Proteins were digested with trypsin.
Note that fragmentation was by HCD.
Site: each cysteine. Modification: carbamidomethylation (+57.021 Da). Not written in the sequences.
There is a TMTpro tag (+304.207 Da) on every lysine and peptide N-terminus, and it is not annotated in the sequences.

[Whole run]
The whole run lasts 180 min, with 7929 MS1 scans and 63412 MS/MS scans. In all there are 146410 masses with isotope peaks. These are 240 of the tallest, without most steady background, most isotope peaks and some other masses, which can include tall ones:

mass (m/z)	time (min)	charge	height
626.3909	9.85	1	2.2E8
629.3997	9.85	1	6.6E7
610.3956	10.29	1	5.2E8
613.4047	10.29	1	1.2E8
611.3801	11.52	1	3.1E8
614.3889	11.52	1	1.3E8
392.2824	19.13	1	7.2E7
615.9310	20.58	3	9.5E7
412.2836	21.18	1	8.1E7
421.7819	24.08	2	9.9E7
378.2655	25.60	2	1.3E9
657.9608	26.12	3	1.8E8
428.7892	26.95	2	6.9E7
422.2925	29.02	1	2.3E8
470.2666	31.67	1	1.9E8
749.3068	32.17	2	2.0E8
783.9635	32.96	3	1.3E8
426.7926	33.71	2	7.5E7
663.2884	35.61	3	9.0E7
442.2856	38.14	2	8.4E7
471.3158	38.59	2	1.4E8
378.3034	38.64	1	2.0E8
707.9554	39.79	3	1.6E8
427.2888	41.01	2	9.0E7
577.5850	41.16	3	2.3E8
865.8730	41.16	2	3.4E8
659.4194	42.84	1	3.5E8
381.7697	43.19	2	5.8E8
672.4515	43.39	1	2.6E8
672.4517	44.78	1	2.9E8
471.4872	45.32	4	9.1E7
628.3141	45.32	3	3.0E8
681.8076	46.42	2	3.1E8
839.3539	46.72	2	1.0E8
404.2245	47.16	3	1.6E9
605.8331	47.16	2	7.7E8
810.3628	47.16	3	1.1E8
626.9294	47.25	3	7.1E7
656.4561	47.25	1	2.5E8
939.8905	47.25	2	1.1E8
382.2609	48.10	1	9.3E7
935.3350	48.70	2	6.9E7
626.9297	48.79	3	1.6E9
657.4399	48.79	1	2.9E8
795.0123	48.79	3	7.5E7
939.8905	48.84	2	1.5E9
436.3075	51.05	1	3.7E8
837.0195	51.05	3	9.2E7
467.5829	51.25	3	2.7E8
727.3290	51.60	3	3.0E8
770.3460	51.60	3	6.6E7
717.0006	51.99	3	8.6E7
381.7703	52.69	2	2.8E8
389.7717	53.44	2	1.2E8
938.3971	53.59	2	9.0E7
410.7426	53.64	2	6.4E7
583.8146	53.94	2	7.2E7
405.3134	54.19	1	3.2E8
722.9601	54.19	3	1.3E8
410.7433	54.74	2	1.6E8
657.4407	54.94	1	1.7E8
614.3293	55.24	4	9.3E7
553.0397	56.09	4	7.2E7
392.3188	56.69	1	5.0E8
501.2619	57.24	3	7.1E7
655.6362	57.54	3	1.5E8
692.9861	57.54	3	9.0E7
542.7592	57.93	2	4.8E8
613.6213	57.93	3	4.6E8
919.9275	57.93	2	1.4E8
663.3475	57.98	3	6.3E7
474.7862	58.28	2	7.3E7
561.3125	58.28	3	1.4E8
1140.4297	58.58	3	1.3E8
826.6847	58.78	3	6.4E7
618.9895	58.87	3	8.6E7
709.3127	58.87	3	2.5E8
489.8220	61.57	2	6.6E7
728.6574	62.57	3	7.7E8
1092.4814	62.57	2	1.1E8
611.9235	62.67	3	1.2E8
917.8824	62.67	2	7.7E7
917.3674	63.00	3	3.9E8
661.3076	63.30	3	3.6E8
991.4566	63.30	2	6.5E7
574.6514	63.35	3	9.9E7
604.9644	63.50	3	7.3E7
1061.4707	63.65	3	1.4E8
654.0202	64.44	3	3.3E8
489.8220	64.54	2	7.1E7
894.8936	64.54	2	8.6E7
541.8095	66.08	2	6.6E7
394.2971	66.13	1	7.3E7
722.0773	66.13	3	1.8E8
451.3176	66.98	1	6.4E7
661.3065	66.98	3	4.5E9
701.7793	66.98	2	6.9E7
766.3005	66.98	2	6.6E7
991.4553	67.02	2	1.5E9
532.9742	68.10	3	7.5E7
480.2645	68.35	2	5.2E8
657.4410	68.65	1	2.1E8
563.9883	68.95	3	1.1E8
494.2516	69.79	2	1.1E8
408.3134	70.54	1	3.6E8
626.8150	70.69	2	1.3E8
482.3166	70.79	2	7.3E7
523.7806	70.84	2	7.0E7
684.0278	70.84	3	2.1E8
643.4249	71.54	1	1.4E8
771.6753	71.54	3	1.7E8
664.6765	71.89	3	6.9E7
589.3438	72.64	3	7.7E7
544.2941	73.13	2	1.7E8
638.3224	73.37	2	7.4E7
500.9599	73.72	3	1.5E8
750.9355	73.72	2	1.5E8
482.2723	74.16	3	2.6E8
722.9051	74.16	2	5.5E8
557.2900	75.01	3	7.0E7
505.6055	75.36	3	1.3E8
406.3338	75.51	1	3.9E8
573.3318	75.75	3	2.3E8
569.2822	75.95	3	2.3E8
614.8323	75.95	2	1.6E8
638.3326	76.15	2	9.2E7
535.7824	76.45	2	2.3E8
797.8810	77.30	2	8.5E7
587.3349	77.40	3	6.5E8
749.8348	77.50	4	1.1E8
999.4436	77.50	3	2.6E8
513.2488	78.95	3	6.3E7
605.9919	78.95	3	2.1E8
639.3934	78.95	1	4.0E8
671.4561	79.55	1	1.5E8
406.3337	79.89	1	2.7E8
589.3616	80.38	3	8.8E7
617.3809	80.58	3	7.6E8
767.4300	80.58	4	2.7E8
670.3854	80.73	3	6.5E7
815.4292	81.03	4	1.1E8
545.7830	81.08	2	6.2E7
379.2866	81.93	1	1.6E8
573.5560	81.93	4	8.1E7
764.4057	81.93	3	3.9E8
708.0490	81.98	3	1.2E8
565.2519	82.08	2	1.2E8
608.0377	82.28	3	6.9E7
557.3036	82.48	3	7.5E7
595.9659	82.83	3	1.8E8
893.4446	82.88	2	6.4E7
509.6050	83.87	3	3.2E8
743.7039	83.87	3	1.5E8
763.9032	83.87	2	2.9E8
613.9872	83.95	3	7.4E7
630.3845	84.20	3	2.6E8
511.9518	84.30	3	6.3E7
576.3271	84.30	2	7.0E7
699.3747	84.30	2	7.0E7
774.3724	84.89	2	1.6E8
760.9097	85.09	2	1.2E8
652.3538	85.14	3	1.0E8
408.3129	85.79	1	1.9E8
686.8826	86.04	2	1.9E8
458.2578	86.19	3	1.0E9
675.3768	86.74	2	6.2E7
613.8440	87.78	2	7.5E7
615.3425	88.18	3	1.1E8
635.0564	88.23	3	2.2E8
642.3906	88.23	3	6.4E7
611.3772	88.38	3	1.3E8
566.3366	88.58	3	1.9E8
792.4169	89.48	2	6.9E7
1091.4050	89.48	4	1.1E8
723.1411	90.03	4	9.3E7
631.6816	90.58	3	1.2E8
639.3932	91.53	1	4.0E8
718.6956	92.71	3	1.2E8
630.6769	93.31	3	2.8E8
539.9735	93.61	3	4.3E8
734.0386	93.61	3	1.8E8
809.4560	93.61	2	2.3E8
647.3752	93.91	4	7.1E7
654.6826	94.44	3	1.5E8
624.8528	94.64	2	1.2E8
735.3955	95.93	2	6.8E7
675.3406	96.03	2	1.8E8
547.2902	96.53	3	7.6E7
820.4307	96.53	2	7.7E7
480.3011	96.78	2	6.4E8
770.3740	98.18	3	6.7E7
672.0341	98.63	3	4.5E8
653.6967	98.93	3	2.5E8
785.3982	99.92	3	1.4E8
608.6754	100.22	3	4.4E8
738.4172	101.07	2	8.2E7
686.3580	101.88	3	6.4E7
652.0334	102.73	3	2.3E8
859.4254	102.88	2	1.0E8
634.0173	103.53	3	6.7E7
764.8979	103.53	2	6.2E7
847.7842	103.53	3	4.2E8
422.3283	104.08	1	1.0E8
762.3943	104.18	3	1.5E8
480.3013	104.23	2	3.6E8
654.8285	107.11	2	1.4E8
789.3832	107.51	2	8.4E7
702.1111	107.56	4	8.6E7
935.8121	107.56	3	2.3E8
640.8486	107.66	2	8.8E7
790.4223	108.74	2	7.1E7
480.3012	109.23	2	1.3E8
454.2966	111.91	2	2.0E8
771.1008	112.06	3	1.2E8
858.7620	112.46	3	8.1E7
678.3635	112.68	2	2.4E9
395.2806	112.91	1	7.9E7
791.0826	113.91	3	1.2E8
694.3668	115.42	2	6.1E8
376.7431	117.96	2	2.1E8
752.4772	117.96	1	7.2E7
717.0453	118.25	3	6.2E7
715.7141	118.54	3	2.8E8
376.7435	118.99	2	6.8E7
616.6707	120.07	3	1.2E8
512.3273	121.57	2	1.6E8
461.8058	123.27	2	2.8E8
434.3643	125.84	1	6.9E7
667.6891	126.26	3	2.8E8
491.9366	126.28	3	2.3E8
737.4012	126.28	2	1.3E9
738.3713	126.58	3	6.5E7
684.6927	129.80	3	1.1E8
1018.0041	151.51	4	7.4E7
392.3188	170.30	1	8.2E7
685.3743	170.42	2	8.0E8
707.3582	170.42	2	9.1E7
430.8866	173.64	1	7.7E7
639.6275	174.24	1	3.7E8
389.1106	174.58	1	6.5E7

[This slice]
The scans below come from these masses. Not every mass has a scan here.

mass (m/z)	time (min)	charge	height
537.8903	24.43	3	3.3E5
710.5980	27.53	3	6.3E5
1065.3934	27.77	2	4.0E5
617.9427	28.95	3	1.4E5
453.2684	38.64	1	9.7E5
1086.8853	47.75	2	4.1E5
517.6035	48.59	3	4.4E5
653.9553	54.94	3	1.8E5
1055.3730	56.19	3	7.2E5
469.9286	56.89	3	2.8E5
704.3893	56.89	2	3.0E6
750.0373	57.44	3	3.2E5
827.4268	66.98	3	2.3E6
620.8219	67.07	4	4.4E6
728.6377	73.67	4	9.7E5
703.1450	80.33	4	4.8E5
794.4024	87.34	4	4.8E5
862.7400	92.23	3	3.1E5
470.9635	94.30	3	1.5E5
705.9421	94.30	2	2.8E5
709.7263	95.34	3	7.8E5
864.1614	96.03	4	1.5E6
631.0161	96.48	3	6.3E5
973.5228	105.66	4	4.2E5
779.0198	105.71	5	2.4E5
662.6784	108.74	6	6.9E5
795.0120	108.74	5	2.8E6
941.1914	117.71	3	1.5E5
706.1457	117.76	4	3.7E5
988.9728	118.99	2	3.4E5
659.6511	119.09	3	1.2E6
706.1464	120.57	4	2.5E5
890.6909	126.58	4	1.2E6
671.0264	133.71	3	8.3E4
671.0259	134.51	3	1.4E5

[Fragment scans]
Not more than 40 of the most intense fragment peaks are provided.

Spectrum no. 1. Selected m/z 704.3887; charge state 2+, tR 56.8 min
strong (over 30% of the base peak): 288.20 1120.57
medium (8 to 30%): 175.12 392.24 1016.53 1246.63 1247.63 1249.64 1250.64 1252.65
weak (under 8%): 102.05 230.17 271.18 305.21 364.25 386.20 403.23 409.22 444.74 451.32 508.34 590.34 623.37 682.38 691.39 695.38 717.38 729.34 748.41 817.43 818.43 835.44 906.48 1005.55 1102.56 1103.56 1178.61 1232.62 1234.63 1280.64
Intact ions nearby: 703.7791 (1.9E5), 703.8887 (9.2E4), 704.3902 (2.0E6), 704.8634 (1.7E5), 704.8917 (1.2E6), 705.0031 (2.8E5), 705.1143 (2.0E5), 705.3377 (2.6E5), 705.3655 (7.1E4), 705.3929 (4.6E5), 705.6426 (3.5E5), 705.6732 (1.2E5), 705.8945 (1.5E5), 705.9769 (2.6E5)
Interpreted peaks: 175.12 -> y1 +R; 288.20 -> y2 +I; 403.23 -> y3 +D; 717.38 -> y7; 818.43 -> y8 +T; 1016.53 -> y10 +PT; 392.24 -> b1 +S; 590.34 -> b3 +PT; 691.39 -> b4 +T; 748.41 -> b5 +G; 835.44 -> b6 +S; 906.48 -> b7 +A; 1005.55 -> b8 +V; 1120.57 -> b9 +D; 271.18 -> y2-NH3; 386.20 -> y3-NH3; 817.43 -> b6-H2O; 1102.56 -> b9-H2O; 364.25 -> a1; 695.38 -> precursor-H2O++; 305.21 -> intact tag
Peptide candidates:
1. SPTTGSAVDIR - 0.99

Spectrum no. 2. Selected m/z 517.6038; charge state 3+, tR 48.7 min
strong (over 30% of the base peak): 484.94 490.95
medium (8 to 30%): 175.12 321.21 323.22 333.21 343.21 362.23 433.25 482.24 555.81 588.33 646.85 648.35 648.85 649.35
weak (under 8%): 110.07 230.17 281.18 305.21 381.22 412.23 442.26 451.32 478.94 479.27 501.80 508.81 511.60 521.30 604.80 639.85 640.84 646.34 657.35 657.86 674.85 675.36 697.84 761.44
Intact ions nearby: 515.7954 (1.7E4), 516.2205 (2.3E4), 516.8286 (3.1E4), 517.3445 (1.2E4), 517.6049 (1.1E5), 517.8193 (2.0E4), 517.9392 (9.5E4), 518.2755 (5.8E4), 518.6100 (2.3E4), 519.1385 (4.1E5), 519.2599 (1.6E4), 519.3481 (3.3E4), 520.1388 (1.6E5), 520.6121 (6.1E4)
Interpreted peaks: 175.12 -> y1 +R; 343.21 -> y3 +PA; 482.24 -> y8++; 362.23 -> b1 +G; 588.33 -> b3 +PE; 675.36 -> b4 +S; 521.30 -> b7++ +PLR; 604.80 -> b8++ +S(ph); 412.23 -> y4-H3PO4; 433.25 -> y8-H3PO4++; 657.35 -> b4-H2O; 555.81 -> b8-H3PO4++; 639.85 -> b10-H3PO4++; 484.94 -> precursor-H3PO4+++; 511.60 -> precursor-H2O+++; 305.21 -> intact tag
Peptide candidates:
1. GPESPLRS(ph)PAR - 0.99

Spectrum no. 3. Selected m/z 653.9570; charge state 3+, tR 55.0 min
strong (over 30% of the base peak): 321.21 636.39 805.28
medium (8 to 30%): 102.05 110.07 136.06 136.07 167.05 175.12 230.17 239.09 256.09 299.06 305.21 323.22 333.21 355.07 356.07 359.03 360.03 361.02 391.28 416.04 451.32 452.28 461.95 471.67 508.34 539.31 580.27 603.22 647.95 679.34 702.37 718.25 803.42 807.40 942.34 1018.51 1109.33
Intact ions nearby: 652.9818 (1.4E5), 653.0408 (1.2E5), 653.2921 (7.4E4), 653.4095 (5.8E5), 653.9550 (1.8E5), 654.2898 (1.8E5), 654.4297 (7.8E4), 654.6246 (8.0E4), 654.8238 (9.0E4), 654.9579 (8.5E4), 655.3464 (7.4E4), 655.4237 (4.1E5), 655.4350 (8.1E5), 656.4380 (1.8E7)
Interpreted peaks: 175.12 -> y1 +R; 603.22 -> y4 +Y(ph)GQ; 718.25 -> y5 +D; 805.28 -> y6 +S; 942.34 -> y7 +H; 471.67 -> y7++; 452.28 -> b1 +F; 539.31 -> b2 +S; 702.37 -> b3 +Y; 803.42 -> b4 +T; 1018.51 -> b6 +SQ; 647.95 -> precursor-H2O+++; 110.07 -> imm H; 136.07 -> imm Y; 305.21 -> intact tag
Peptide candidates:
1. FSYTSQHSDY(ph)GQR - 0.99

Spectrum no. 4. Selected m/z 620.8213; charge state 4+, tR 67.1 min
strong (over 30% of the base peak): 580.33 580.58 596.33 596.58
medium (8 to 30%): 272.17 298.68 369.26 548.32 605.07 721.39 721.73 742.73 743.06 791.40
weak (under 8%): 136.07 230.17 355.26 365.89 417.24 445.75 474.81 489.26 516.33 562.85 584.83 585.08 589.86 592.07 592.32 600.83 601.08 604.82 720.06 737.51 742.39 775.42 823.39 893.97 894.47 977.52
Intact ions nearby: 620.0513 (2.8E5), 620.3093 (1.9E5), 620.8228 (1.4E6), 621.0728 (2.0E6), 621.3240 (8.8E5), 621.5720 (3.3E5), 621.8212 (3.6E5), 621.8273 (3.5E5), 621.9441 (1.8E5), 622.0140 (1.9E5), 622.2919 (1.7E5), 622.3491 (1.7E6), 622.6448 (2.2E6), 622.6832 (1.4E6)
Interpreted peaks: 272.17 -> y2 +PR; 298.68 -> y5++ +PAR; 737.51 -> b1 +K; 369.26 -> b1++; 474.81 -> b3++ +PN; 548.32 -> b4++ +M(ox); 775.42 -> b8++; 417.24 -> y8-H3PO4++; 445.75 -> y9-H3PO4++; 977.52 -> y10-H3PO4; 489.26 -> y10-H3PO4++; 823.39 -> y15-H3PO4++; 893.97 -> b11-H3PO4++; 596.33 -> precursor-H3PO4++++; 604.82 -> precursor-CH4SO++++; 136.07 -> imm Y; 596.58 -> precursor-H3PO4++++ 13C; 605.07 -> precursor-CH4SO++++ 13C; 894.47 -> b11-H3PO4++ 13C
Peptide candidates:
1. KPNM(ox)FYSGPAS(ph)PARPR - 0.95

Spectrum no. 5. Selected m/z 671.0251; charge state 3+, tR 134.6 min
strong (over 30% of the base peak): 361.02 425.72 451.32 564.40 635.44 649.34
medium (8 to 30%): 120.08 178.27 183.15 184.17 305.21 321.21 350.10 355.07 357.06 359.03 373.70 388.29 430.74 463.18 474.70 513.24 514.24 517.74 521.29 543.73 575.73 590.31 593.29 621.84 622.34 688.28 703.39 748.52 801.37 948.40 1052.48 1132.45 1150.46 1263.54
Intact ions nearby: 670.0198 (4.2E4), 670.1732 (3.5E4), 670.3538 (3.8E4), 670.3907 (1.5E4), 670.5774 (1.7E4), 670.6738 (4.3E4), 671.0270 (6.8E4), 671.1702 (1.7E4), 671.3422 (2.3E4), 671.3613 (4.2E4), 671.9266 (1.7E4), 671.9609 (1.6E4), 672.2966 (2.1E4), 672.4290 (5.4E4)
Interpreted peaks: 451.32 -> y1 +K; 564.40 -> y2 +L; 635.44 -> y3 +A; 748.52 -> y4 +I; 688.28 -> b3 +SS(ph)E; 801.37 -> b4 +L; 948.40 -> b5 +M(ox); 1150.46 -> b7 +SD; 1263.54 -> b8 +L; 590.31 -> b3-H3PO4; 703.39 -> b4-H3PO4; 1052.48 -> b7-H3PO4; 1132.45 -> b7-H2O; 350.10 -> M(ox)SD internal; 463.18 -> LM(ox)SD internal; 305.21 -> intact tag
Peptide candidates:
1. SS(ph)ELM(ox)SDLIALK - 0.50
2. S(ph)SELM(ox)SDLIALK - 0.45

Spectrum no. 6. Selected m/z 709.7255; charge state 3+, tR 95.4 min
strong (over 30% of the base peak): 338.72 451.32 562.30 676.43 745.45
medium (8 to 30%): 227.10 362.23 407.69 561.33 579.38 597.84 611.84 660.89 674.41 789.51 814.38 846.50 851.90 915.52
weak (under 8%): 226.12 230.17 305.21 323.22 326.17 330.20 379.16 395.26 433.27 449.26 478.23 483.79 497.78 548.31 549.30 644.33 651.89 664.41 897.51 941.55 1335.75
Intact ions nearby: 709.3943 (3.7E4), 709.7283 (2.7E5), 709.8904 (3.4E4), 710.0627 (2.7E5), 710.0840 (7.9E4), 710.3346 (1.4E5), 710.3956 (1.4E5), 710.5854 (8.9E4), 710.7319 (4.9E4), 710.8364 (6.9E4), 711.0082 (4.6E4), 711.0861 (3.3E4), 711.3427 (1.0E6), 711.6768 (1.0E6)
Interpreted peaks: 451.32 -> y1 +K; 579.38 -> y2 +Q; 676.43 -> y3 +P; 338.72 -> y3++; 789.51 -> y4 +L; 395.26 -> y4++; 433.27 -> b1 +Q; 561.33 -> b2 +Q; 674.41 -> b3 +I; 745.45 -> b4 +A; 846.50 -> b5 +T; 330.20 -> y3-NH3++; 915.52 -> b6-H3PO4; 226.12 -> PQ internal; 227.10 -> PE internal; 326.17 -> PEV internal; 305.21 -> intact tag
Peptide candidates:
1. QQIATS(ph)PEVLPQK - 0.95

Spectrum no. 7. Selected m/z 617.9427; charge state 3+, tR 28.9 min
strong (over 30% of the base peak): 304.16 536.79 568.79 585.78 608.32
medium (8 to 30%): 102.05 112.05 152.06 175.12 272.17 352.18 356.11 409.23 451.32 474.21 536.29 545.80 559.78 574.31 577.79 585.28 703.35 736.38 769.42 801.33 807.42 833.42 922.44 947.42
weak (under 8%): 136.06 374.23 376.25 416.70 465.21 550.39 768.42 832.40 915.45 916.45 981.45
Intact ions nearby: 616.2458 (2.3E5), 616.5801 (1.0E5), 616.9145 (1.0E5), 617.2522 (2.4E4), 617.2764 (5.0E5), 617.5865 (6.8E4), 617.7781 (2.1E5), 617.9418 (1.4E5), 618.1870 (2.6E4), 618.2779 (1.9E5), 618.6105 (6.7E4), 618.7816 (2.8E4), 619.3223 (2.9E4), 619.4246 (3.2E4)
Interpreted peaks: 175.12 -> y1 +R; 272.17 -> y2 +P; 409.23 -> y3 +H; 608.32 -> y5 +AQ; 736.38 -> y6 +Q; 807.42 -> y7 +A; 922.44 -> y8 +D; 376.25 -> b1 +A; 801.33 -> b4 +S(ph)EE; 574.31 -> b3-H3PO4; 703.35 -> b4-H3PO4; 832.40 -> b5-H3PO4; 947.42 -> b6-H3PO4; 585.28 -> precursor-H3PO4+++; 102.05 -> imm E
Peptide candidates:
1. AS(ph)EEEDAQAQHPR - 0.98

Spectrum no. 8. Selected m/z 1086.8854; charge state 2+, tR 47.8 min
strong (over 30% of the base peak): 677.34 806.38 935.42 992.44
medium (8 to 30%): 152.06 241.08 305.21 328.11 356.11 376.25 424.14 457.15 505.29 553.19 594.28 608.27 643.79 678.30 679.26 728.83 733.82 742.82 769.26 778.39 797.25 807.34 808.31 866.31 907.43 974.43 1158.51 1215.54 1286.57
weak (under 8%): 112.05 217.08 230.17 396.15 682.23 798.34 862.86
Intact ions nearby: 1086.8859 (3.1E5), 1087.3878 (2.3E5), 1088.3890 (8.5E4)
Interpreted peaks: 376.25 -> b1 +A; 505.29 -> b2 +E; 677.34 -> b4 +GD; 806.38 -> b5 +E; 935.42 -> b6 +E; 992.44 -> b7 +G; 217.08 -> y2-H2O; 974.43 -> b7-H2O; 1158.51 -> b9-H3PO4; 1215.54 -> b10-H3PO4; 1286.57 -> b11-H3PO4; 778.39 -> a5; 907.43 -> a6; 305.21 -> intact tag
Peptide candidates:
1. AEGDEEGPS(ph)GAS(ph)EEEDT - 0.90
2. AEGDEEGPS(ph)GASEEEDT(ph) - 0.10

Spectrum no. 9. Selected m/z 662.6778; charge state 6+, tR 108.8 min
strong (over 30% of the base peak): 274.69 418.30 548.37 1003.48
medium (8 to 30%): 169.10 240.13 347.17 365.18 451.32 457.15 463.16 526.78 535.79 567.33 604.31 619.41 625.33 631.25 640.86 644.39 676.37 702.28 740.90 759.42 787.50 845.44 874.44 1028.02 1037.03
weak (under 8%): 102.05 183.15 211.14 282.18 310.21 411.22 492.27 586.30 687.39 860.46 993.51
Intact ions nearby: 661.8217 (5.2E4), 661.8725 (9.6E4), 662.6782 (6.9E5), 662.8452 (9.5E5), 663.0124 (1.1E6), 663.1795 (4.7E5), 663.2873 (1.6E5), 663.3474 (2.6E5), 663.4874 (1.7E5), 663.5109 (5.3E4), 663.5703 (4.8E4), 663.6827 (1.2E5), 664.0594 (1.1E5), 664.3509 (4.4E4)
Interpreted peaks: 451.32 -> y1 +K; 548.37 -> y2 +P; 274.69 -> y2++; 619.41 -> y3 +A; 310.21 -> y3++; 787.50 -> y5 +PA; 625.33 -> y9++; 418.30 -> b1 +L; 644.39 -> b3 +PE; 759.42 -> b4 +D; 874.44 -> b5 +D; 1003.48 -> b6 +E; 845.44 -> b13++; 993.51 -> b17++; 1037.03 -> b18++ +S; 1028.02 -> b18-H2O++; 169.10 -> PA internal; 183.15 -> PL-CO internal; 211.14 -> PL internal; 240.13 -> APA internal; 282.18 -> PLA internal; 411.22 -> PLAE internal; 457.15 -> PEDD internal; 463.16 -> PPST(ph) internal; 631.25 -> PPST(ph)PA internal; 102.05 -> imm E
Peptide candidates:
1. LPEDDEPPARPPAPAGASPLAEPAAPPST(ph)PAAPK - 0.65
2. LPEDDEPPARPPAPAGASPLAEPAAPPS(ph)TPAAPK - 0.20

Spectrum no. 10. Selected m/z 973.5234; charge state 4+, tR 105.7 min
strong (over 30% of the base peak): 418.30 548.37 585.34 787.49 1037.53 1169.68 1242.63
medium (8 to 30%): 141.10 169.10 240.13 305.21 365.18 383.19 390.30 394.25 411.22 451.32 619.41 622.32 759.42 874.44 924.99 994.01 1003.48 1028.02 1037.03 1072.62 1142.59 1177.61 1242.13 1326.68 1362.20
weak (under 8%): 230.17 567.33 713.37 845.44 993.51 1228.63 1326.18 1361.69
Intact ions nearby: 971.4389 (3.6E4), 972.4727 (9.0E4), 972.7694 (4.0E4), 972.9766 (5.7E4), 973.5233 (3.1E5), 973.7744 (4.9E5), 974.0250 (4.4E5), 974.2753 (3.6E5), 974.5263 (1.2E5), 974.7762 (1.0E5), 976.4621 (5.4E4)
Interpreted peaks: 451.32 -> y1 +K; 548.37 -> y2 +P; 619.41 -> y3 +A; 787.49 -> y5 +PA; 394.25 -> y5++; 1072.62 -> y8 +PST; 1169.68 -> y9 +P; 585.34 -> y9++; 418.30 -> b1 +L; 759.42 -> b4 +PED; 874.44 -> b5 +D; 1003.48 -> b6 +E; 845.44 -> b13++; 993.51 -> b17++; 1037.03 -> b18++ +S; 1177.61 -> b21++ +PLA; 1242.13 -> b22++ +E; 1326.18 -> b24++ +PA; 1361.69 -> b25++ +A; 1028.02 -> b18-H2O++; 390.30 -> a1; 141.10 -> PA-CO internal; 169.10 -> PA internal; 240.13 -> APA internal; 383.19 -> PPST internal; 411.22 -> PLAE internal; 305.21 -> intact tag; 994.01 -> b17++ 13C; 1037.53 -> b18++ 13C; 1242.63 -> b22++ 13C; 1326.68 -> b24++ 13C; 1362.20 -> b25++ 13C
Peptide candidates:
1. LPEDDEPPARPPAPAGASPLAEPAAPPSTPAAPK - 0.90

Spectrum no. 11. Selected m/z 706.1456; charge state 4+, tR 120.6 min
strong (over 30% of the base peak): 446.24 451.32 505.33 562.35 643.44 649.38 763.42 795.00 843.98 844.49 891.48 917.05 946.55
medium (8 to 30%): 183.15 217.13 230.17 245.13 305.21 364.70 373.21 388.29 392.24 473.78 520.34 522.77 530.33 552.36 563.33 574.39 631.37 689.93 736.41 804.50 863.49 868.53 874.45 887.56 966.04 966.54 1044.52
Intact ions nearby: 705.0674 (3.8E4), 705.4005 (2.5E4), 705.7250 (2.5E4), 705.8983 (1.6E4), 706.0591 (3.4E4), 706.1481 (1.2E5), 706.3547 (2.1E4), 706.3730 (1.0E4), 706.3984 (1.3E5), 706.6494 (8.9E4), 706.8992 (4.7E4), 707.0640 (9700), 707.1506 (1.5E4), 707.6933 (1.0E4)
Interpreted peaks: 451.32 -> y1 +K; 1044.52 -> y6; 522.77 -> y6++; 843.98 -> y9++ +PIK; 966.04 -> y11++ +PF; 392.24 -> b1 +S; 505.33 -> b2 +I; 562.35 -> b3 +G; 649.38 -> b4 +S; 763.42 -> b5 +N; 891.48 -> b6 +Q; 520.34 -> y2-H3PO4; 736.41 -> y4-H3PO4; 946.55 -> y6-H3PO4; 473.78 -> y6-H3PO4++; 689.93 -> y7-H3PO4++; 795.00 -> y9-H3PO4++; 868.53 -> y10-H3PO4++; 917.05 -> y11-H3PO4++; 631.37 -> b4-H2O; 874.45 -> b6-NH3; 863.49 -> a6; 217.13 -> PF-CO internal; 245.13 -> PF internal; 643.44 -> PIK internal; 887.56 -> PFPIK internal; 305.21 -> intact tag; 844.49 -> y9++ 13C; 966.54 -> y11++ 13C
Peptide candidates:
1. SIGSNQPFPIKPLSES(ph)K - 0.80
2. SIGSNQPFPIKPLS(ph)ESK - 0.15

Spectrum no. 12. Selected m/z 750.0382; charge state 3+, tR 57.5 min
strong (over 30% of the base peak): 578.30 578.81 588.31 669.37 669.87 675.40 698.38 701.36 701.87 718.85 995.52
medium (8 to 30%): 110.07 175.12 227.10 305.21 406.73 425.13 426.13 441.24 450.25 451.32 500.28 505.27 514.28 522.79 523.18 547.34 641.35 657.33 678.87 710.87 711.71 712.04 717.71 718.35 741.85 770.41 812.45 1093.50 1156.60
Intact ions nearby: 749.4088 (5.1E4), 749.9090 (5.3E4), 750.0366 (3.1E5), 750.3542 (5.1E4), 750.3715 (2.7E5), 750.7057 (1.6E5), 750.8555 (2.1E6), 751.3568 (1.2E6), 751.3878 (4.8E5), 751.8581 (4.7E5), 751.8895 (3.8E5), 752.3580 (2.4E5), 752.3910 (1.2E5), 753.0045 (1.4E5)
Interpreted peaks: 175.12 -> y1 +R; 588.31 -> y6; 1093.50 -> y10; 547.34 -> b2 +LE; 675.40 -> b3 +Q; 812.45 -> b4 +H; 406.73 -> b4++; 450.25 -> b5++ +S; 514.28 -> b6++ +Q; 578.30 -> b7++ +Q; 657.33 -> y7-H3PO4; 770.41 -> y8-H3PO4; 995.52 -> y10-H3PO4; 441.24 -> b5-H2O++; 505.27 -> b6-H2O++; 110.07 -> imm H; 305.21 -> intact tag; 578.81 -> b7++ 13C
Peptide candidates:
1. LEQHSQQPQLS(ph)PATSGR - 0.98

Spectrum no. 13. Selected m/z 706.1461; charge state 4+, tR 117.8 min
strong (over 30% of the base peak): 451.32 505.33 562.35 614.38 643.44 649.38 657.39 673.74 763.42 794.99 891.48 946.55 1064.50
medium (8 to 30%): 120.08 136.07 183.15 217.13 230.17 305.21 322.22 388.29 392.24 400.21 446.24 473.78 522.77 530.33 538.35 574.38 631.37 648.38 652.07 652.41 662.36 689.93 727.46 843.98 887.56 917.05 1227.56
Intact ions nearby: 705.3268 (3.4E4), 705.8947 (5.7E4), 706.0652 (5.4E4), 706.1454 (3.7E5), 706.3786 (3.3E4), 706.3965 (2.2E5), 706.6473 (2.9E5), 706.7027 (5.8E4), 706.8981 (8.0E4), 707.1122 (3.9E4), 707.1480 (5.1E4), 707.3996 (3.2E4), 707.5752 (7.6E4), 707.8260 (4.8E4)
Interpreted peaks: 451.32 -> y1 +K; 538.35 -> y2 +S; 522.77 -> y6++; 843.98 -> y9++ +PIK; 392.24 -> b1 +S; 505.33 -> b2 +I; 562.35 -> b3 +G; 649.38 -> b4 +S; 763.42 -> b5 +N; 891.48 -> b6 +Q; 946.55 -> y6-H3PO4; 473.78 -> y6-H3PO4++; 689.93 -> y7-H3PO4++; 794.99 -> y9-H3PO4++; 917.05 -> y11-H3PO4++; 631.37 -> b4-H2O; 643.44 -> PIK internal; 887.56 -> PFPIK internal; 120.08 -> imm F; 305.21 -> intact tag
Peptide candidates:
1. SIGSNQPFPIKPLS(ph)ESK - 0.90

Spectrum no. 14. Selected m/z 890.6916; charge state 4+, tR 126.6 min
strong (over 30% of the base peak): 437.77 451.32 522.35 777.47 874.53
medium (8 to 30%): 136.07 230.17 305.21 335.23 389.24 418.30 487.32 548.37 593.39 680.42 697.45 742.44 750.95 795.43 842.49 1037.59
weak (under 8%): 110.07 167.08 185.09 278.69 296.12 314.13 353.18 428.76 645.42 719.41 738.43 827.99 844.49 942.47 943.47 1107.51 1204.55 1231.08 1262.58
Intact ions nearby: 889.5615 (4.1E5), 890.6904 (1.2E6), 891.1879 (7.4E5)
Interpreted peaks: 451.32 -> y1 +K; 522.35 -> y2 +A; 593.39 -> y3 +A; 680.42 -> y4 +S; 777.47 -> y5 +P; 389.24 -> y5++; 874.53 -> y6 +P; 437.77 -> y6++; 1037.59 -> y7 +Y; 418.30 -> b1 +L; 795.43 -> b4 +S(ph)PI; 942.47 -> b5 +M(ox); 428.76 -> y6-H2O++; 487.32 -> b2-H3PO4; 697.45 -> b4-H3PO4; 844.49 -> b5-H3PO4; 167.08 -> PS-H2O internal; 185.09 -> PS internal; 353.18 -> PPSA internal; 110.07 -> imm H; 136.07 -> imm Y; 305.21 -> intact tag; 943.47 -> b5 13C
Peptide candidates:
1. LS(ph)PIM(ox)TEQDDLGDGDVHSLVYPPSAAK - 0.90

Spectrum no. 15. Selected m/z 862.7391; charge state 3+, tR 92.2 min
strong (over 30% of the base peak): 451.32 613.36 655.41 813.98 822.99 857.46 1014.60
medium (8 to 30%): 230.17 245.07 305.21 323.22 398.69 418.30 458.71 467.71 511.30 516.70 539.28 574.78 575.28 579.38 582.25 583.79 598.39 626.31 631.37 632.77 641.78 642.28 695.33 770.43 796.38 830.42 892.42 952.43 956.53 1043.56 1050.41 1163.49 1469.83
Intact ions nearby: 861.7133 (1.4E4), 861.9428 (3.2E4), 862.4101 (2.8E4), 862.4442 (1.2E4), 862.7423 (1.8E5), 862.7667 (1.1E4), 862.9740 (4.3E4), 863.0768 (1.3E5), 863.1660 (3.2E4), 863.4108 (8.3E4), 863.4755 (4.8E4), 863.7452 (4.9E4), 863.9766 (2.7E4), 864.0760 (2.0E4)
Interpreted peaks: 451.32 -> y1 +K; 598.39 -> y2 +F; 655.41 -> y3 +G; 770.43 -> y4 +D; 857.46 -> y5 +S; 956.53 -> y6 +V; 1043.56 -> y7 +S; 539.28 -> b2 +M(ox)S; 626.31 -> b3 +S; 695.33 -> b4-H3PO4; 796.38 -> b5-H3PO4; 1050.41 -> b7-H2O; 1163.49 -> b8-H2O; 305.21 -> intact tag
Peptide candidates:
1. M(ox)SSS(ph)TSSLTSSSSVSDGFK - 0.70
2. M(ox)SSST(ph)SSLTSSSSVSDGFK - 0.20

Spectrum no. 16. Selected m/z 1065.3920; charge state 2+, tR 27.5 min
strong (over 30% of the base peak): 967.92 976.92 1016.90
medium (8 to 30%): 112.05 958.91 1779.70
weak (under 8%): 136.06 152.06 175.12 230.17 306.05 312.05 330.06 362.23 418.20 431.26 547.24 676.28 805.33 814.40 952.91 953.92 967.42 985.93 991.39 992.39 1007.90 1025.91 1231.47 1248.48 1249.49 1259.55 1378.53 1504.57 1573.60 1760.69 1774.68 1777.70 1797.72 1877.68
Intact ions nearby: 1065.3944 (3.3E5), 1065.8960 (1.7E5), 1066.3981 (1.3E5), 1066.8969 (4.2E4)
Interpreted peaks: 175.12 -> y1 +R; 418.20 -> y4 +GGE; 547.24 -> y5 +E; 676.28 -> y6 +E; 805.33 -> y7 +E; 991.39 -> y9 +GE; 1248.48 -> y11 +QE; 362.23 -> b1 +G; 1231.47 -> y11-NH3; 431.26 -> b2-H3PO4; 992.39 -> y9 13C; 1249.49 -> y11 13C
Peptide candidates:
1. GS(ph)GS(ph)EQEGEEEEGGER - 0.90

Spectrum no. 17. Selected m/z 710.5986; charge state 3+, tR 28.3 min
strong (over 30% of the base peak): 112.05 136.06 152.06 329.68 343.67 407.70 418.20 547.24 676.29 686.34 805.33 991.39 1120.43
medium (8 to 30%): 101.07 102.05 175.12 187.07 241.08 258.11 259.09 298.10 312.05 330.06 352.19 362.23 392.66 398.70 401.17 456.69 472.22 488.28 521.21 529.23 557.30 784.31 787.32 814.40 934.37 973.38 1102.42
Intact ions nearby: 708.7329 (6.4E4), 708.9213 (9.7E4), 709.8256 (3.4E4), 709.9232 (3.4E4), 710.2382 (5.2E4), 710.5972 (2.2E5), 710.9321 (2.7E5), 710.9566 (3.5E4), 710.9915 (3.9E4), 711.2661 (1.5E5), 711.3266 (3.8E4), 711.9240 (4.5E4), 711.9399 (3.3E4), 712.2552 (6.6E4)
The same neutral mass as scan 16, in a different charge state. The peaks in common include that scan's b1, y1, y4, y5, y6, y7 and y9.
Interpreted peaks: 175.12 -> y1 +R; 418.20 -> y4 +GGE; 547.24 -> y5 +E; 676.29 -> y6 +E; 805.33 -> y7 +E; 934.37 -> y8 +E; 991.39 -> y9 +G; 1120.43 -> y10 +E; 362.23 -> b1 +G; 529.23 -> b2 +S(ph); 401.17 -> y4-NH3; 787.32 -> y7-H2O; 973.38 -> y9-H2O; 1102.42 -> y10-H2O; 488.28 -> b3-H3PO4; 784.31 -> b5-H3PO4; 187.07 -> EG internal; 241.08 -> EE-H2O internal; 258.11 -> EQ internal; 259.09 -> EE internal; 101.07 -> imm Q; 102.05 -> imm E
Peptide candidates:
1. GS(ph)GS(ph)EQEGEEEEGGER - 0.85

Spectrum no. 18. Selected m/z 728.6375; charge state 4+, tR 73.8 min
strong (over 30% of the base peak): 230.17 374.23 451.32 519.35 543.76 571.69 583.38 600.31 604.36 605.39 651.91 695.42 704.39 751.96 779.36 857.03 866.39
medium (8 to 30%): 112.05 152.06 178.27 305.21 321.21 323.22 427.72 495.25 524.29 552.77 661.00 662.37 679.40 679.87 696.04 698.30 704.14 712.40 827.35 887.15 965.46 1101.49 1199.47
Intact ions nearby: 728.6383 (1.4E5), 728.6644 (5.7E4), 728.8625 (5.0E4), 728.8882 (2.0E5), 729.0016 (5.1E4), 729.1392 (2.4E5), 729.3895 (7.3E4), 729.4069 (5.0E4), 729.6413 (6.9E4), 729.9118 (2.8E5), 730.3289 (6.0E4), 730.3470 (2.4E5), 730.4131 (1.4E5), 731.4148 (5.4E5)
Interpreted peaks: 451.32 -> y1 +K; 605.39 -> y3 +PG; 519.35 -> y4++ +K; 583.38 -> y5++ +Q; 651.91 -> y6++ +H; 695.42 -> y7++ +S; 751.96 -> y8++ +I; 857.03 -> y10++ +PI; 571.69 -> y10+++; 698.30 -> b3 +S(ph)PE; 827.35 -> b4 +E; 1199.47 -> b7 +DQE; 1101.49 -> b7-H3PO4; 704.14 -> precursor-H3PO4++++; 305.21 -> intact tag; 704.39 -> precursor-H3PO4++++ 13C
Peptide candidates:
1. S(ph)PEEDQEPIISHQKPGK - 0.99

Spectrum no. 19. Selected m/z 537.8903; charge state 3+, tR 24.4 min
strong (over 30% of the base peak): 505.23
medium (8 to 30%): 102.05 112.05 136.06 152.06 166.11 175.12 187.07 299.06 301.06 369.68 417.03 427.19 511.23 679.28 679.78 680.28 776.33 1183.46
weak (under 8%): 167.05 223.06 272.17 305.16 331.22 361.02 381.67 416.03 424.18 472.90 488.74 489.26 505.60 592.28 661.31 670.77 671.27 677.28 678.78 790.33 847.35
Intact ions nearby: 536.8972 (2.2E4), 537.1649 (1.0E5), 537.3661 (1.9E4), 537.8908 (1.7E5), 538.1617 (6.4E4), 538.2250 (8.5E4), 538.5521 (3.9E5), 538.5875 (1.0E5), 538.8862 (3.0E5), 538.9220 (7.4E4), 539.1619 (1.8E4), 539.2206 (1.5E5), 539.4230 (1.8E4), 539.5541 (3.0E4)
Interpreted peaks: 175.12 -> y1 +R; 331.22 -> y2 +R; 166.11 -> y2++; 305.16 -> y4++ +YD; 369.68 -> y5++ +E; 427.19 -> y6++ +D; 592.28 -> y4-NH3; 661.31 -> b4-H3PO4; 776.33 -> b5-H3PO4; 1183.46 -> b8-H3PO4; 505.23 -> precursor-H3PO4+++; 102.05 -> imm E
Peptide candidates:
1. GDS(ph)DDEYDRR - 0.99

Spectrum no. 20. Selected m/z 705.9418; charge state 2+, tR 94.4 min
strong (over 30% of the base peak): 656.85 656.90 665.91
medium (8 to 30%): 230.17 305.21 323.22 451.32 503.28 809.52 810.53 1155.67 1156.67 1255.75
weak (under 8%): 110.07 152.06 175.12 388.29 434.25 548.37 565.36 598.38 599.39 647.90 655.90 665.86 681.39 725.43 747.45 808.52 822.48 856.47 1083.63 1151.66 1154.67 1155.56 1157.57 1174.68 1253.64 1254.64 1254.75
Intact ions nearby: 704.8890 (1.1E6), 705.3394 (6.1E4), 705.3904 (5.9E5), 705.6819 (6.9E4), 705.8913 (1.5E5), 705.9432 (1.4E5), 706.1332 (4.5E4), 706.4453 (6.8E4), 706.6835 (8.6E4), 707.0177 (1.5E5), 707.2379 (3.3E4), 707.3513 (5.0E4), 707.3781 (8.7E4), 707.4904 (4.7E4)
Interpreted peaks: 451.32 -> y1 +K; 565.36 -> y2 +N; 434.25 -> b1 +E; 747.45 -> b4 +LSL; 305.21 -> intact tag
Peptide candidates:
1. ELSLVNK - 0.90

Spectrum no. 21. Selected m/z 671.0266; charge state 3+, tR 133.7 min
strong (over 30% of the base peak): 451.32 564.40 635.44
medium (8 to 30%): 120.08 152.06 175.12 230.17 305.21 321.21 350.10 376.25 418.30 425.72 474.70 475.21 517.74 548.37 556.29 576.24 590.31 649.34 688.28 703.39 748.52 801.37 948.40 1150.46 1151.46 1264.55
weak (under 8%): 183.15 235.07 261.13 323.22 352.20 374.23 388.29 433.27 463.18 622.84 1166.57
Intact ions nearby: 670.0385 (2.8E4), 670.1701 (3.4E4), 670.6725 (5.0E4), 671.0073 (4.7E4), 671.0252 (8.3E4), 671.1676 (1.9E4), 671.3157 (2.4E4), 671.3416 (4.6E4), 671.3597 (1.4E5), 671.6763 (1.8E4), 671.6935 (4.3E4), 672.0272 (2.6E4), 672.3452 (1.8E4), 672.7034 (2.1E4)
Interpreted peaks: 451.32 -> y1 +K; 564.40 -> y2 +L; 635.44 -> y3 +A; 748.52 -> y4 +I; 688.28 -> b3 +S(ph)SE; 801.37 -> b4 +L; 948.40 -> b5 +M(ox); 1150.46 -> b7 +SD; 590.31 -> b3-H3PO4; 703.39 -> b4-H3PO4; 235.07 -> M(ox)S internal; 261.13 -> LM(ox) internal; 350.10 -> M(ox)SD internal; 463.18 -> LM(ox)SD internal; 305.21 -> intact tag
Peptide candidates:
1. S(ph)SELM(ox)SDLIALK - 0.80
2. SS(ph)ELM(ox)SDLIALK - 0.20

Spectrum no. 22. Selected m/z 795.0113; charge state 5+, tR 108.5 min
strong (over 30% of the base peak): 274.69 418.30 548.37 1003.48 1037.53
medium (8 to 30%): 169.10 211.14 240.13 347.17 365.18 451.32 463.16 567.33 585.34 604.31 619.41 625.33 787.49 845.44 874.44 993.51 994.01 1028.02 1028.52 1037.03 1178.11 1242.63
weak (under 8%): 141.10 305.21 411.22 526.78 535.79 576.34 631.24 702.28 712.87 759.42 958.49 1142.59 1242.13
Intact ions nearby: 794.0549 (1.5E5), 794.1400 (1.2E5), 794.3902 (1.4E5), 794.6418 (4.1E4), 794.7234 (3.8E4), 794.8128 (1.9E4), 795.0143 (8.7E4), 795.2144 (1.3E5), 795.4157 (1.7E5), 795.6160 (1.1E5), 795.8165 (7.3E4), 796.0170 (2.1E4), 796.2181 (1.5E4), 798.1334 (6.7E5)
Compared with scan 10, the neutral mass is about 79.96 Da heavier. Recurring here: that scan's b13++, b17++, b18++, b22++, y1, y2, y3 and y5. Shifted by that mass, divided by the ion's charge: scan 10's y9++ to 625.33.
Interpreted peaks: 451.32 -> y1 +K; 548.37 -> y2 +P; 274.69 -> y2++; 619.41 -> y3 +A; 787.49 -> y5 +PA; 625.33 -> y9++; 418.30 -> b1 +L; 759.42 -> b4 +PED; 874.44 -> b5 +D; 1003.48 -> b6 +E; 712.87 -> b10++; 845.44 -> b13++ +PPA; 993.51 -> b17++; 1037.03 -> b18++ +S; 1242.13 -> b22++; 1037.53 -> y7-H2O; 576.34 -> y9-H3PO4++; 1028.02 -> b18-H2O++; 1028.52 -> b18-NH3++; 141.10 -> PA-CO internal; 169.10 -> PA internal; 211.14 -> PL internal; 240.13 -> APA internal; 411.22 -> PLAE internal; 463.16 -> PPST(ph) internal; 631.24 -> PPST(ph)PA internal; 305.21 -> intact tag; 994.01 -> b17++ 13C; 1242.63 -> b22++ 13C
Peptide candidates:
1. LPEDDEPPARPPAPAGASPLAEPAAPPST(ph)PAAPK - 0.65
2. LPEDDEPPARPPAPAGASPLAEPAAPPS(ph)TPAAPK - 0.20

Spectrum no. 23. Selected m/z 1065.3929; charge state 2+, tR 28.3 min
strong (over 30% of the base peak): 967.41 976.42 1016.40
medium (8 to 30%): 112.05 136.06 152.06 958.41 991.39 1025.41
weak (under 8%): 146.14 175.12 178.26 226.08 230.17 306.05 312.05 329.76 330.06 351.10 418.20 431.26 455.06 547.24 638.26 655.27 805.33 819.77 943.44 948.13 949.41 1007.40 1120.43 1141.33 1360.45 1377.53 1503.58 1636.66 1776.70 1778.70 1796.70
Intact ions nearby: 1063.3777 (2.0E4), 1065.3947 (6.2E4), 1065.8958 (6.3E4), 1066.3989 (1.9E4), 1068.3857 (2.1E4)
Same precursor as scan 16. Shared peaks include that scan's y1, y4, y5, y7 and y9.
Interpreted peaks: 175.12 -> y1 +R; 418.20 -> y4 +GGE; 547.24 -> y5 +E; 805.33 -> y7 +EE; 991.39 -> y9 +GE; 1120.43 -> y10 +E; 1377.53 -> y12 +EQ; 1503.58 -> y14-H3PO4; 431.26 -> b2-H3PO4; 655.27 -> b4-H3PO4; 1016.40 -> precursor-H3PO4++
Peptide candidates:
1. GS(ph)GS(ph)EQEGEEEEGGER - 0.95

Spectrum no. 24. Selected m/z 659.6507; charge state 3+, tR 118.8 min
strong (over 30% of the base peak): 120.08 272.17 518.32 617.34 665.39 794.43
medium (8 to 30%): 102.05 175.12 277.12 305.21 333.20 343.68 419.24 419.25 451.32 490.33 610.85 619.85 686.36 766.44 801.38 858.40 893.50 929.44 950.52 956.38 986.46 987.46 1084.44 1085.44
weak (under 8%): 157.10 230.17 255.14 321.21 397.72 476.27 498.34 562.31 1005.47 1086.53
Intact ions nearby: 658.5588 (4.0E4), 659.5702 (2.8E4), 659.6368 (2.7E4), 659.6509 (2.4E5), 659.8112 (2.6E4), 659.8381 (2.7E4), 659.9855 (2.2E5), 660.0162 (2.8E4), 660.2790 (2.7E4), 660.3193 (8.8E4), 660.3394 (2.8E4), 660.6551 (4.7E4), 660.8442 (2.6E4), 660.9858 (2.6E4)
Interpreted peaks: 175.12 -> y1 +R; 272.17 -> y2 +P; 419.24 -> y3 +F; 617.34 -> y5 +PT; 956.38 -> y8 +GDS(ph); 1084.44 -> y10 +GA; 419.25 -> b1 +N; 518.32 -> b2 +V; 665.39 -> b3 +F; 794.43 -> b4 +E; 893.50 -> b5 +V; 950.52 -> b6 +G; 255.14 -> y2-NH3; 686.36 -> y6-H3PO4; 343.68 -> y6-H3PO4++; 801.38 -> y7-H3PO4; 858.40 -> y8-H3PO4; 929.44 -> y9-H3PO4; 986.46 -> y10-H3PO4; 490.33 -> a2; 766.44 -> a4; 157.10 -> VG internal; 277.12 -> FE internal; 102.05 -> imm E; 120.08 -> imm F; 305.21 -> intact tag; 987.46 -> y10-H3PO4 13C
Peptide candidates:
1. NVFEVGAGDS(ph)PTFPR - 0.99

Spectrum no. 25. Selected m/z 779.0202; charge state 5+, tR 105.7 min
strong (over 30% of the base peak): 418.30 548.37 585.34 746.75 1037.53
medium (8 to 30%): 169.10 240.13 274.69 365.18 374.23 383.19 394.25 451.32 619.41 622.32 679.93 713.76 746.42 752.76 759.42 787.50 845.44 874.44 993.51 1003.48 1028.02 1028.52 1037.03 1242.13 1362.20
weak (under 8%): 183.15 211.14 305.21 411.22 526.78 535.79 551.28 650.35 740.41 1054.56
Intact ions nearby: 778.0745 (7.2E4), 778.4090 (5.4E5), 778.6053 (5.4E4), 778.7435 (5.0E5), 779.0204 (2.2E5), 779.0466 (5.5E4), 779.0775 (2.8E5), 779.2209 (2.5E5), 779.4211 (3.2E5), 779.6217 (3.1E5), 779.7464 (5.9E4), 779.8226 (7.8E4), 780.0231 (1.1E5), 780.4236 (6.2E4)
Same neutral mass as scan 10, in a different charge state and at about the same time. The peaks in common include scan 10's b18++, b22++, y1, y2, y3, y5, y5++ and y9++.
Interpreted peaks: 451.32 -> y1 +K; 548.37 -> y2 +P; 274.69 -> y2++; 619.41 -> y3 +A; 787.50 -> y5 +PA; 394.25 -> y5++; 585.34 -> y9++; 418.30 -> b1 +L; 759.42 -> b4 +PED; 874.44 -> b5 +D; 1003.48 -> b6 +E; 845.44 -> b13++; 993.51 -> b17++; 1037.03 -> b18++ +S; 1242.13 -> b22++; 1028.02 -> b18-H2O++; 1028.52 -> b18-NH3++; 169.10 -> PA internal; 183.15 -> PL-CO internal; 211.14 -> PL internal; 240.13 -> APA internal; 383.19 -> PPST internal; 411.22 -> PLAE internal; 551.28 -> PPSTPA internal; 305.21 -> intact tag; 1037.53 -> b18++ 13C
Peptide candidates:
1. LPEDDEPPARPPAPAGASPLAEPAAPPSTPAAPK - 0.90

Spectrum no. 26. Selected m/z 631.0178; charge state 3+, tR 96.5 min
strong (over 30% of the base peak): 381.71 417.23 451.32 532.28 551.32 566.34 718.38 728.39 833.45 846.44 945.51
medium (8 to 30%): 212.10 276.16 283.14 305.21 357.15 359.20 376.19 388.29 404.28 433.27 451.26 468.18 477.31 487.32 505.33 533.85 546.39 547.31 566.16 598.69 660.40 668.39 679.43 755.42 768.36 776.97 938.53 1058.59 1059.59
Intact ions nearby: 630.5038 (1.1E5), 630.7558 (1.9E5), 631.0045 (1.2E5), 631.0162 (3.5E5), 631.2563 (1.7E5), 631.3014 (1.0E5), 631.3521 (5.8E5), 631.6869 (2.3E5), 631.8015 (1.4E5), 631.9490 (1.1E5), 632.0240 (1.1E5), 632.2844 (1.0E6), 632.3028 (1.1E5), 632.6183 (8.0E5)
Interpreted peaks: 376.19 -> y4; 532.28 -> y6 +GV; 718.38 -> y8 +SV; 846.44 -> y9 +Q; 945.51 -> y10 +V; 1058.59 -> y11 +I; 404.28 -> b1 +V; 551.32 -> b2 +M(ox); 833.45 -> b5 +PNA; 487.32 -> b2-CH4SO; 283.14 -> PNA internal; 305.21 -> intact tag; 1059.59 -> y11 13C
Peptide candidates:
1. VM(ox)PNAIVQSVGVSGGR - 0.99

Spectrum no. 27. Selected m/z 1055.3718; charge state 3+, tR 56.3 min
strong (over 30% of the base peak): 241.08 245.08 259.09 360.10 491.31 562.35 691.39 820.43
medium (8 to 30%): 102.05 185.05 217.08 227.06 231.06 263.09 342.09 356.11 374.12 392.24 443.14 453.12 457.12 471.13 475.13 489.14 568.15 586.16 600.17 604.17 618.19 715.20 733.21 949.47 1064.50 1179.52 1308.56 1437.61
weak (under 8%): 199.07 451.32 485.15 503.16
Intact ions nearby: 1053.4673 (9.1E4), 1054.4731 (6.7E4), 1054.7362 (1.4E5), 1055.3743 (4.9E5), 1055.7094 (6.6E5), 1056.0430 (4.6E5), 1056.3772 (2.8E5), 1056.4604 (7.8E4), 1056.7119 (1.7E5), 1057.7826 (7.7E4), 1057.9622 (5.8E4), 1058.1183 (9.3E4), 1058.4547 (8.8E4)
Interpreted peaks: 263.09 -> y2 +ED; 392.24 -> b1 +S; 491.31 -> b2 +V; 562.35 -> b3 +A; 691.39 -> b4 +E; 820.43 -> b5 +E; 949.47 -> b6 +E; 1064.50 -> b7 +D; 1179.52 -> b8 +D; 1308.56 -> b9 +E; 1437.61 -> b10 +E; 245.08 -> y2-H2O; 374.12 -> y3-H2O; 503.16 -> y4-H2O; 618.19 -> y5-H2O; 733.21 -> y6-H2O; 231.06 -> DD internal; 241.08 -> EE-H2O internal; 259.09 -> EE internal; 342.09 -> EDD-H2O internal; 360.10 -> EDD internal; 475.13 -> DEDD internal; 489.14 -> EEDD internal; 102.05 -> imm E
Peptide candidates:
1. SVAEEEDDEEEDEDDEDEDDEEED - 0.90

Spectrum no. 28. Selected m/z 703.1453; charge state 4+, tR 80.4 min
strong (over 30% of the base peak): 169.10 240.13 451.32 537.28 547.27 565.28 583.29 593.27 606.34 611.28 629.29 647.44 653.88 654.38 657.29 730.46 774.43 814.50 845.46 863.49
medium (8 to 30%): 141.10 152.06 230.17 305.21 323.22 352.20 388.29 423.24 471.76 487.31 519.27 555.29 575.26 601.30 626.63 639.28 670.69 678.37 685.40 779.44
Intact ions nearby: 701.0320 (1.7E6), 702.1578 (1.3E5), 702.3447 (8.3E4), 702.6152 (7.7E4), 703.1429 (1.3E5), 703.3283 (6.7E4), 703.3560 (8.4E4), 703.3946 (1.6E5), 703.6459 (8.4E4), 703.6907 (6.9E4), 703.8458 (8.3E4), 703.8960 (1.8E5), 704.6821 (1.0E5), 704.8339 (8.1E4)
Interpreted peaks: 451.32 -> y1 +K; 647.44 -> y3 +PV; 779.44 -> y8++; 863.49 -> y10++ +PA; 606.34 -> b3 +ETA; 774.43 -> b5 +PA; 845.46 -> b6 +A; 730.46 -> y8-H3PO4++; 814.50 -> y10-H3PO4++; 240.13 -> APA internal; 305.21 -> intact tag
Peptide candidates:
1. ETAPAAPAAPAPAEKT(ph)PVK - 0.90

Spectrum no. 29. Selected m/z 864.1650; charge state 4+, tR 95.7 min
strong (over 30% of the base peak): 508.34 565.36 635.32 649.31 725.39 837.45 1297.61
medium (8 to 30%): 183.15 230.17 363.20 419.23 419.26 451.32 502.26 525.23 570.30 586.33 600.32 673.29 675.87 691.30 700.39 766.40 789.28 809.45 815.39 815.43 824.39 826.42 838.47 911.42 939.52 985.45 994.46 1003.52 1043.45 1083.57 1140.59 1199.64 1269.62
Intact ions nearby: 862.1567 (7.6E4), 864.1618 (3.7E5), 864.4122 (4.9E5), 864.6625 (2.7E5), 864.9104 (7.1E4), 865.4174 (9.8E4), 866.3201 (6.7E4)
Interpreted peaks: 451.32 -> y1 +K; 508.34 -> y2 +G; 565.36 -> y3 +G; 725.39 -> y4 +C; 363.20 -> y4++; 838.47 -> y5 +L; 939.52 -> y6 +T; 1083.57 -> y8 +GS; 1140.59 -> y9 +G; 675.87 -> y11++ +PL; 419.26 -> b2 +GG; 700.39 -> b5 +PPS; 837.45 -> b6 +H; 419.23 -> b6++; 1297.61 -> b10; 649.31 -> b10++; 1003.52 -> b8-H3PO4; 502.26 -> b8-H3PO4++; 1199.64 -> b10-H3PO4; 600.32 -> b10-H3PO4++; 824.39 -> b14-H3PO4++; 911.42 -> b16-H3PO4++; 1043.45 -> b18-H2O++; 809.45 -> a6; 1269.62 -> a10
Peptide candidates:
1. GGPPSHPS(ph)PVPPSS(ph)SSPSPLGGSTLCGGK - 0.30
2. GGPPSHPS(ph)PVPPS(ph)SSSPSPLGGSTLCGGK - 0.30
3. GGPPSHPS(ph)PVPPSSSS(ph)PSPLGGSTLCGGK - 0.25
4. GGPPSHPS(ph)PVPPSSS(ph)SPSPLGGSTLCGGK - 0.05

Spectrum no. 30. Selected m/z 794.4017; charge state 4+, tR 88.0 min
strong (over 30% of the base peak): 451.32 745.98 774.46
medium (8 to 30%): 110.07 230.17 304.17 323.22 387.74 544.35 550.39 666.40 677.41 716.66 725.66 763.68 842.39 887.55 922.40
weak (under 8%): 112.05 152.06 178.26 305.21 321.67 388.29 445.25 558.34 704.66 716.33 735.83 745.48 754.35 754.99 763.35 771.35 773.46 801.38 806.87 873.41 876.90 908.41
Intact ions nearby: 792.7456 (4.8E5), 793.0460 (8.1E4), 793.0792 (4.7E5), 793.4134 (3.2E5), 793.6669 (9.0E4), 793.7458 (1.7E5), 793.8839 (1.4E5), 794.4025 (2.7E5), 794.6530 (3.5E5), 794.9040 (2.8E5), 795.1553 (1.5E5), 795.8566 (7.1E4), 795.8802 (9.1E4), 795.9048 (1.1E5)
Interpreted peaks: 451.32 -> y1 +K; 677.41 -> y3 +PE; 774.46 -> y4 +P; 387.74 -> y4++; 887.55 -> y5 +L; 666.40 -> y9++; 321.67 -> b2++ +RT(ph); 735.83 -> b9++; 771.35 -> b10++ +A; 806.87 -> b11++ +A; 842.39 -> b12++ +A; 922.40 -> b13++ +C; 725.66 -> b16+++ +PPH; 763.35 -> b17+++ +I; 544.35 -> b2-H3PO4; 873.41 -> b13-H3PO4++; 445.25 -> PPHI internal; 558.34 -> PPHIL internal; 110.07 -> imm H; 305.21 -> intact tag; 763.68 -> b17+++ 13C
Peptide candidates:
1. RT(ph)PTM(ox)PQEEAAACPPHILPPEK - 0.95

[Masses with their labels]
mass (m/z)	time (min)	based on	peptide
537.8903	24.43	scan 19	GDS(ph)DDEYDRR
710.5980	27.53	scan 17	GS(ph)GS(ph)EQEGEEEEGGER
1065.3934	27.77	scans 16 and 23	GS(ph)GS(ph)EQEGEEEEGGER
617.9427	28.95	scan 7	AS(ph)EEEDAQAQHPR
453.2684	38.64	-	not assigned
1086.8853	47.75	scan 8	AEGDEEGPS(ph)GAS(ph)EEEDT (site uncertain)
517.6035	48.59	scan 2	GPESPLRS(ph)PAR
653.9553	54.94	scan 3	FSYTSQHSDY(ph)GQR
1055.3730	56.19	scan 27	SVAEEEDDEEEDEDDEDEDDEEED
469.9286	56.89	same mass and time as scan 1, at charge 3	SPTTGSAVDIR
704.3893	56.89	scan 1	SPTTGSAVDIR
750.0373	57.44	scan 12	LEQHSQQPQLS(ph)PATSGR
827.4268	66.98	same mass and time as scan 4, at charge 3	KPNM(ox)FYSGPAS(ph)PARPR
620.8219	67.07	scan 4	KPNM(ox)FYSGPAS(ph)PARPR
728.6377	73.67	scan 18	S(ph)PEEDQEPIISHQKPGK
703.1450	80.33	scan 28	ETAPAAPAAPAPAEKT(ph)PVK
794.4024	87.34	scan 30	RT(ph)PTM(ox)PQEEAAACPPHILPPEK
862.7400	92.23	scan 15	M(ox)SSS(ph)TSSLTSSSSVSDGFK (site uncertain)
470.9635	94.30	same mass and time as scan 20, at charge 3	ELSLVNK
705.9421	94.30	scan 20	ELSLVNK
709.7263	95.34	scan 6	QQIATS(ph)PEVLPQK
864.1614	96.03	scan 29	GGPPSHPS(ph)PVPPSS(ph)SSPSPLGGSTLCGGK (site uncertain)
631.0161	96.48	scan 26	VM(ox)PNAIVQSVGVSGGR
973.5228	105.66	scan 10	LPEDDEPPARPPAPAGASPLAEPAAPPSTPAAPK
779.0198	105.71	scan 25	LPEDDEPPARPPAPAGASPLAEPAAPPSTPAAPK
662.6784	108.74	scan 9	LPEDDEPPARPPAPAGASPLAEPAAPPST(ph)PAAPK (site uncertain)
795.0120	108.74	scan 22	LPEDDEPPARPPAPAGASPLAEPAAPPST(ph)PAAPK (site uncertain)
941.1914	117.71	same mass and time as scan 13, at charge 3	SIGSNQPFPIKPLS(ph)ESK
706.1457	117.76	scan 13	SIGSNQPFPIKPLS(ph)ESK
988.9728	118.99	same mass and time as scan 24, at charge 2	NVFEVGAGDS(ph)PTFPR
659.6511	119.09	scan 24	NVFEVGAGDS(ph)PTFPR
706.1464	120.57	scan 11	SIGSNQPFPIKPLSES(ph)K (site uncertain)
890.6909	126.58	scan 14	LS(ph)PIM(ox)TEQDDLGDGDVHSLVYPPSAAK
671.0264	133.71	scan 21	S(ph)SELM(ox)SDLIALK (site uncertain)
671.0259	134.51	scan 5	SS(ph)ELM(ox)SDLIALK (site uncertain)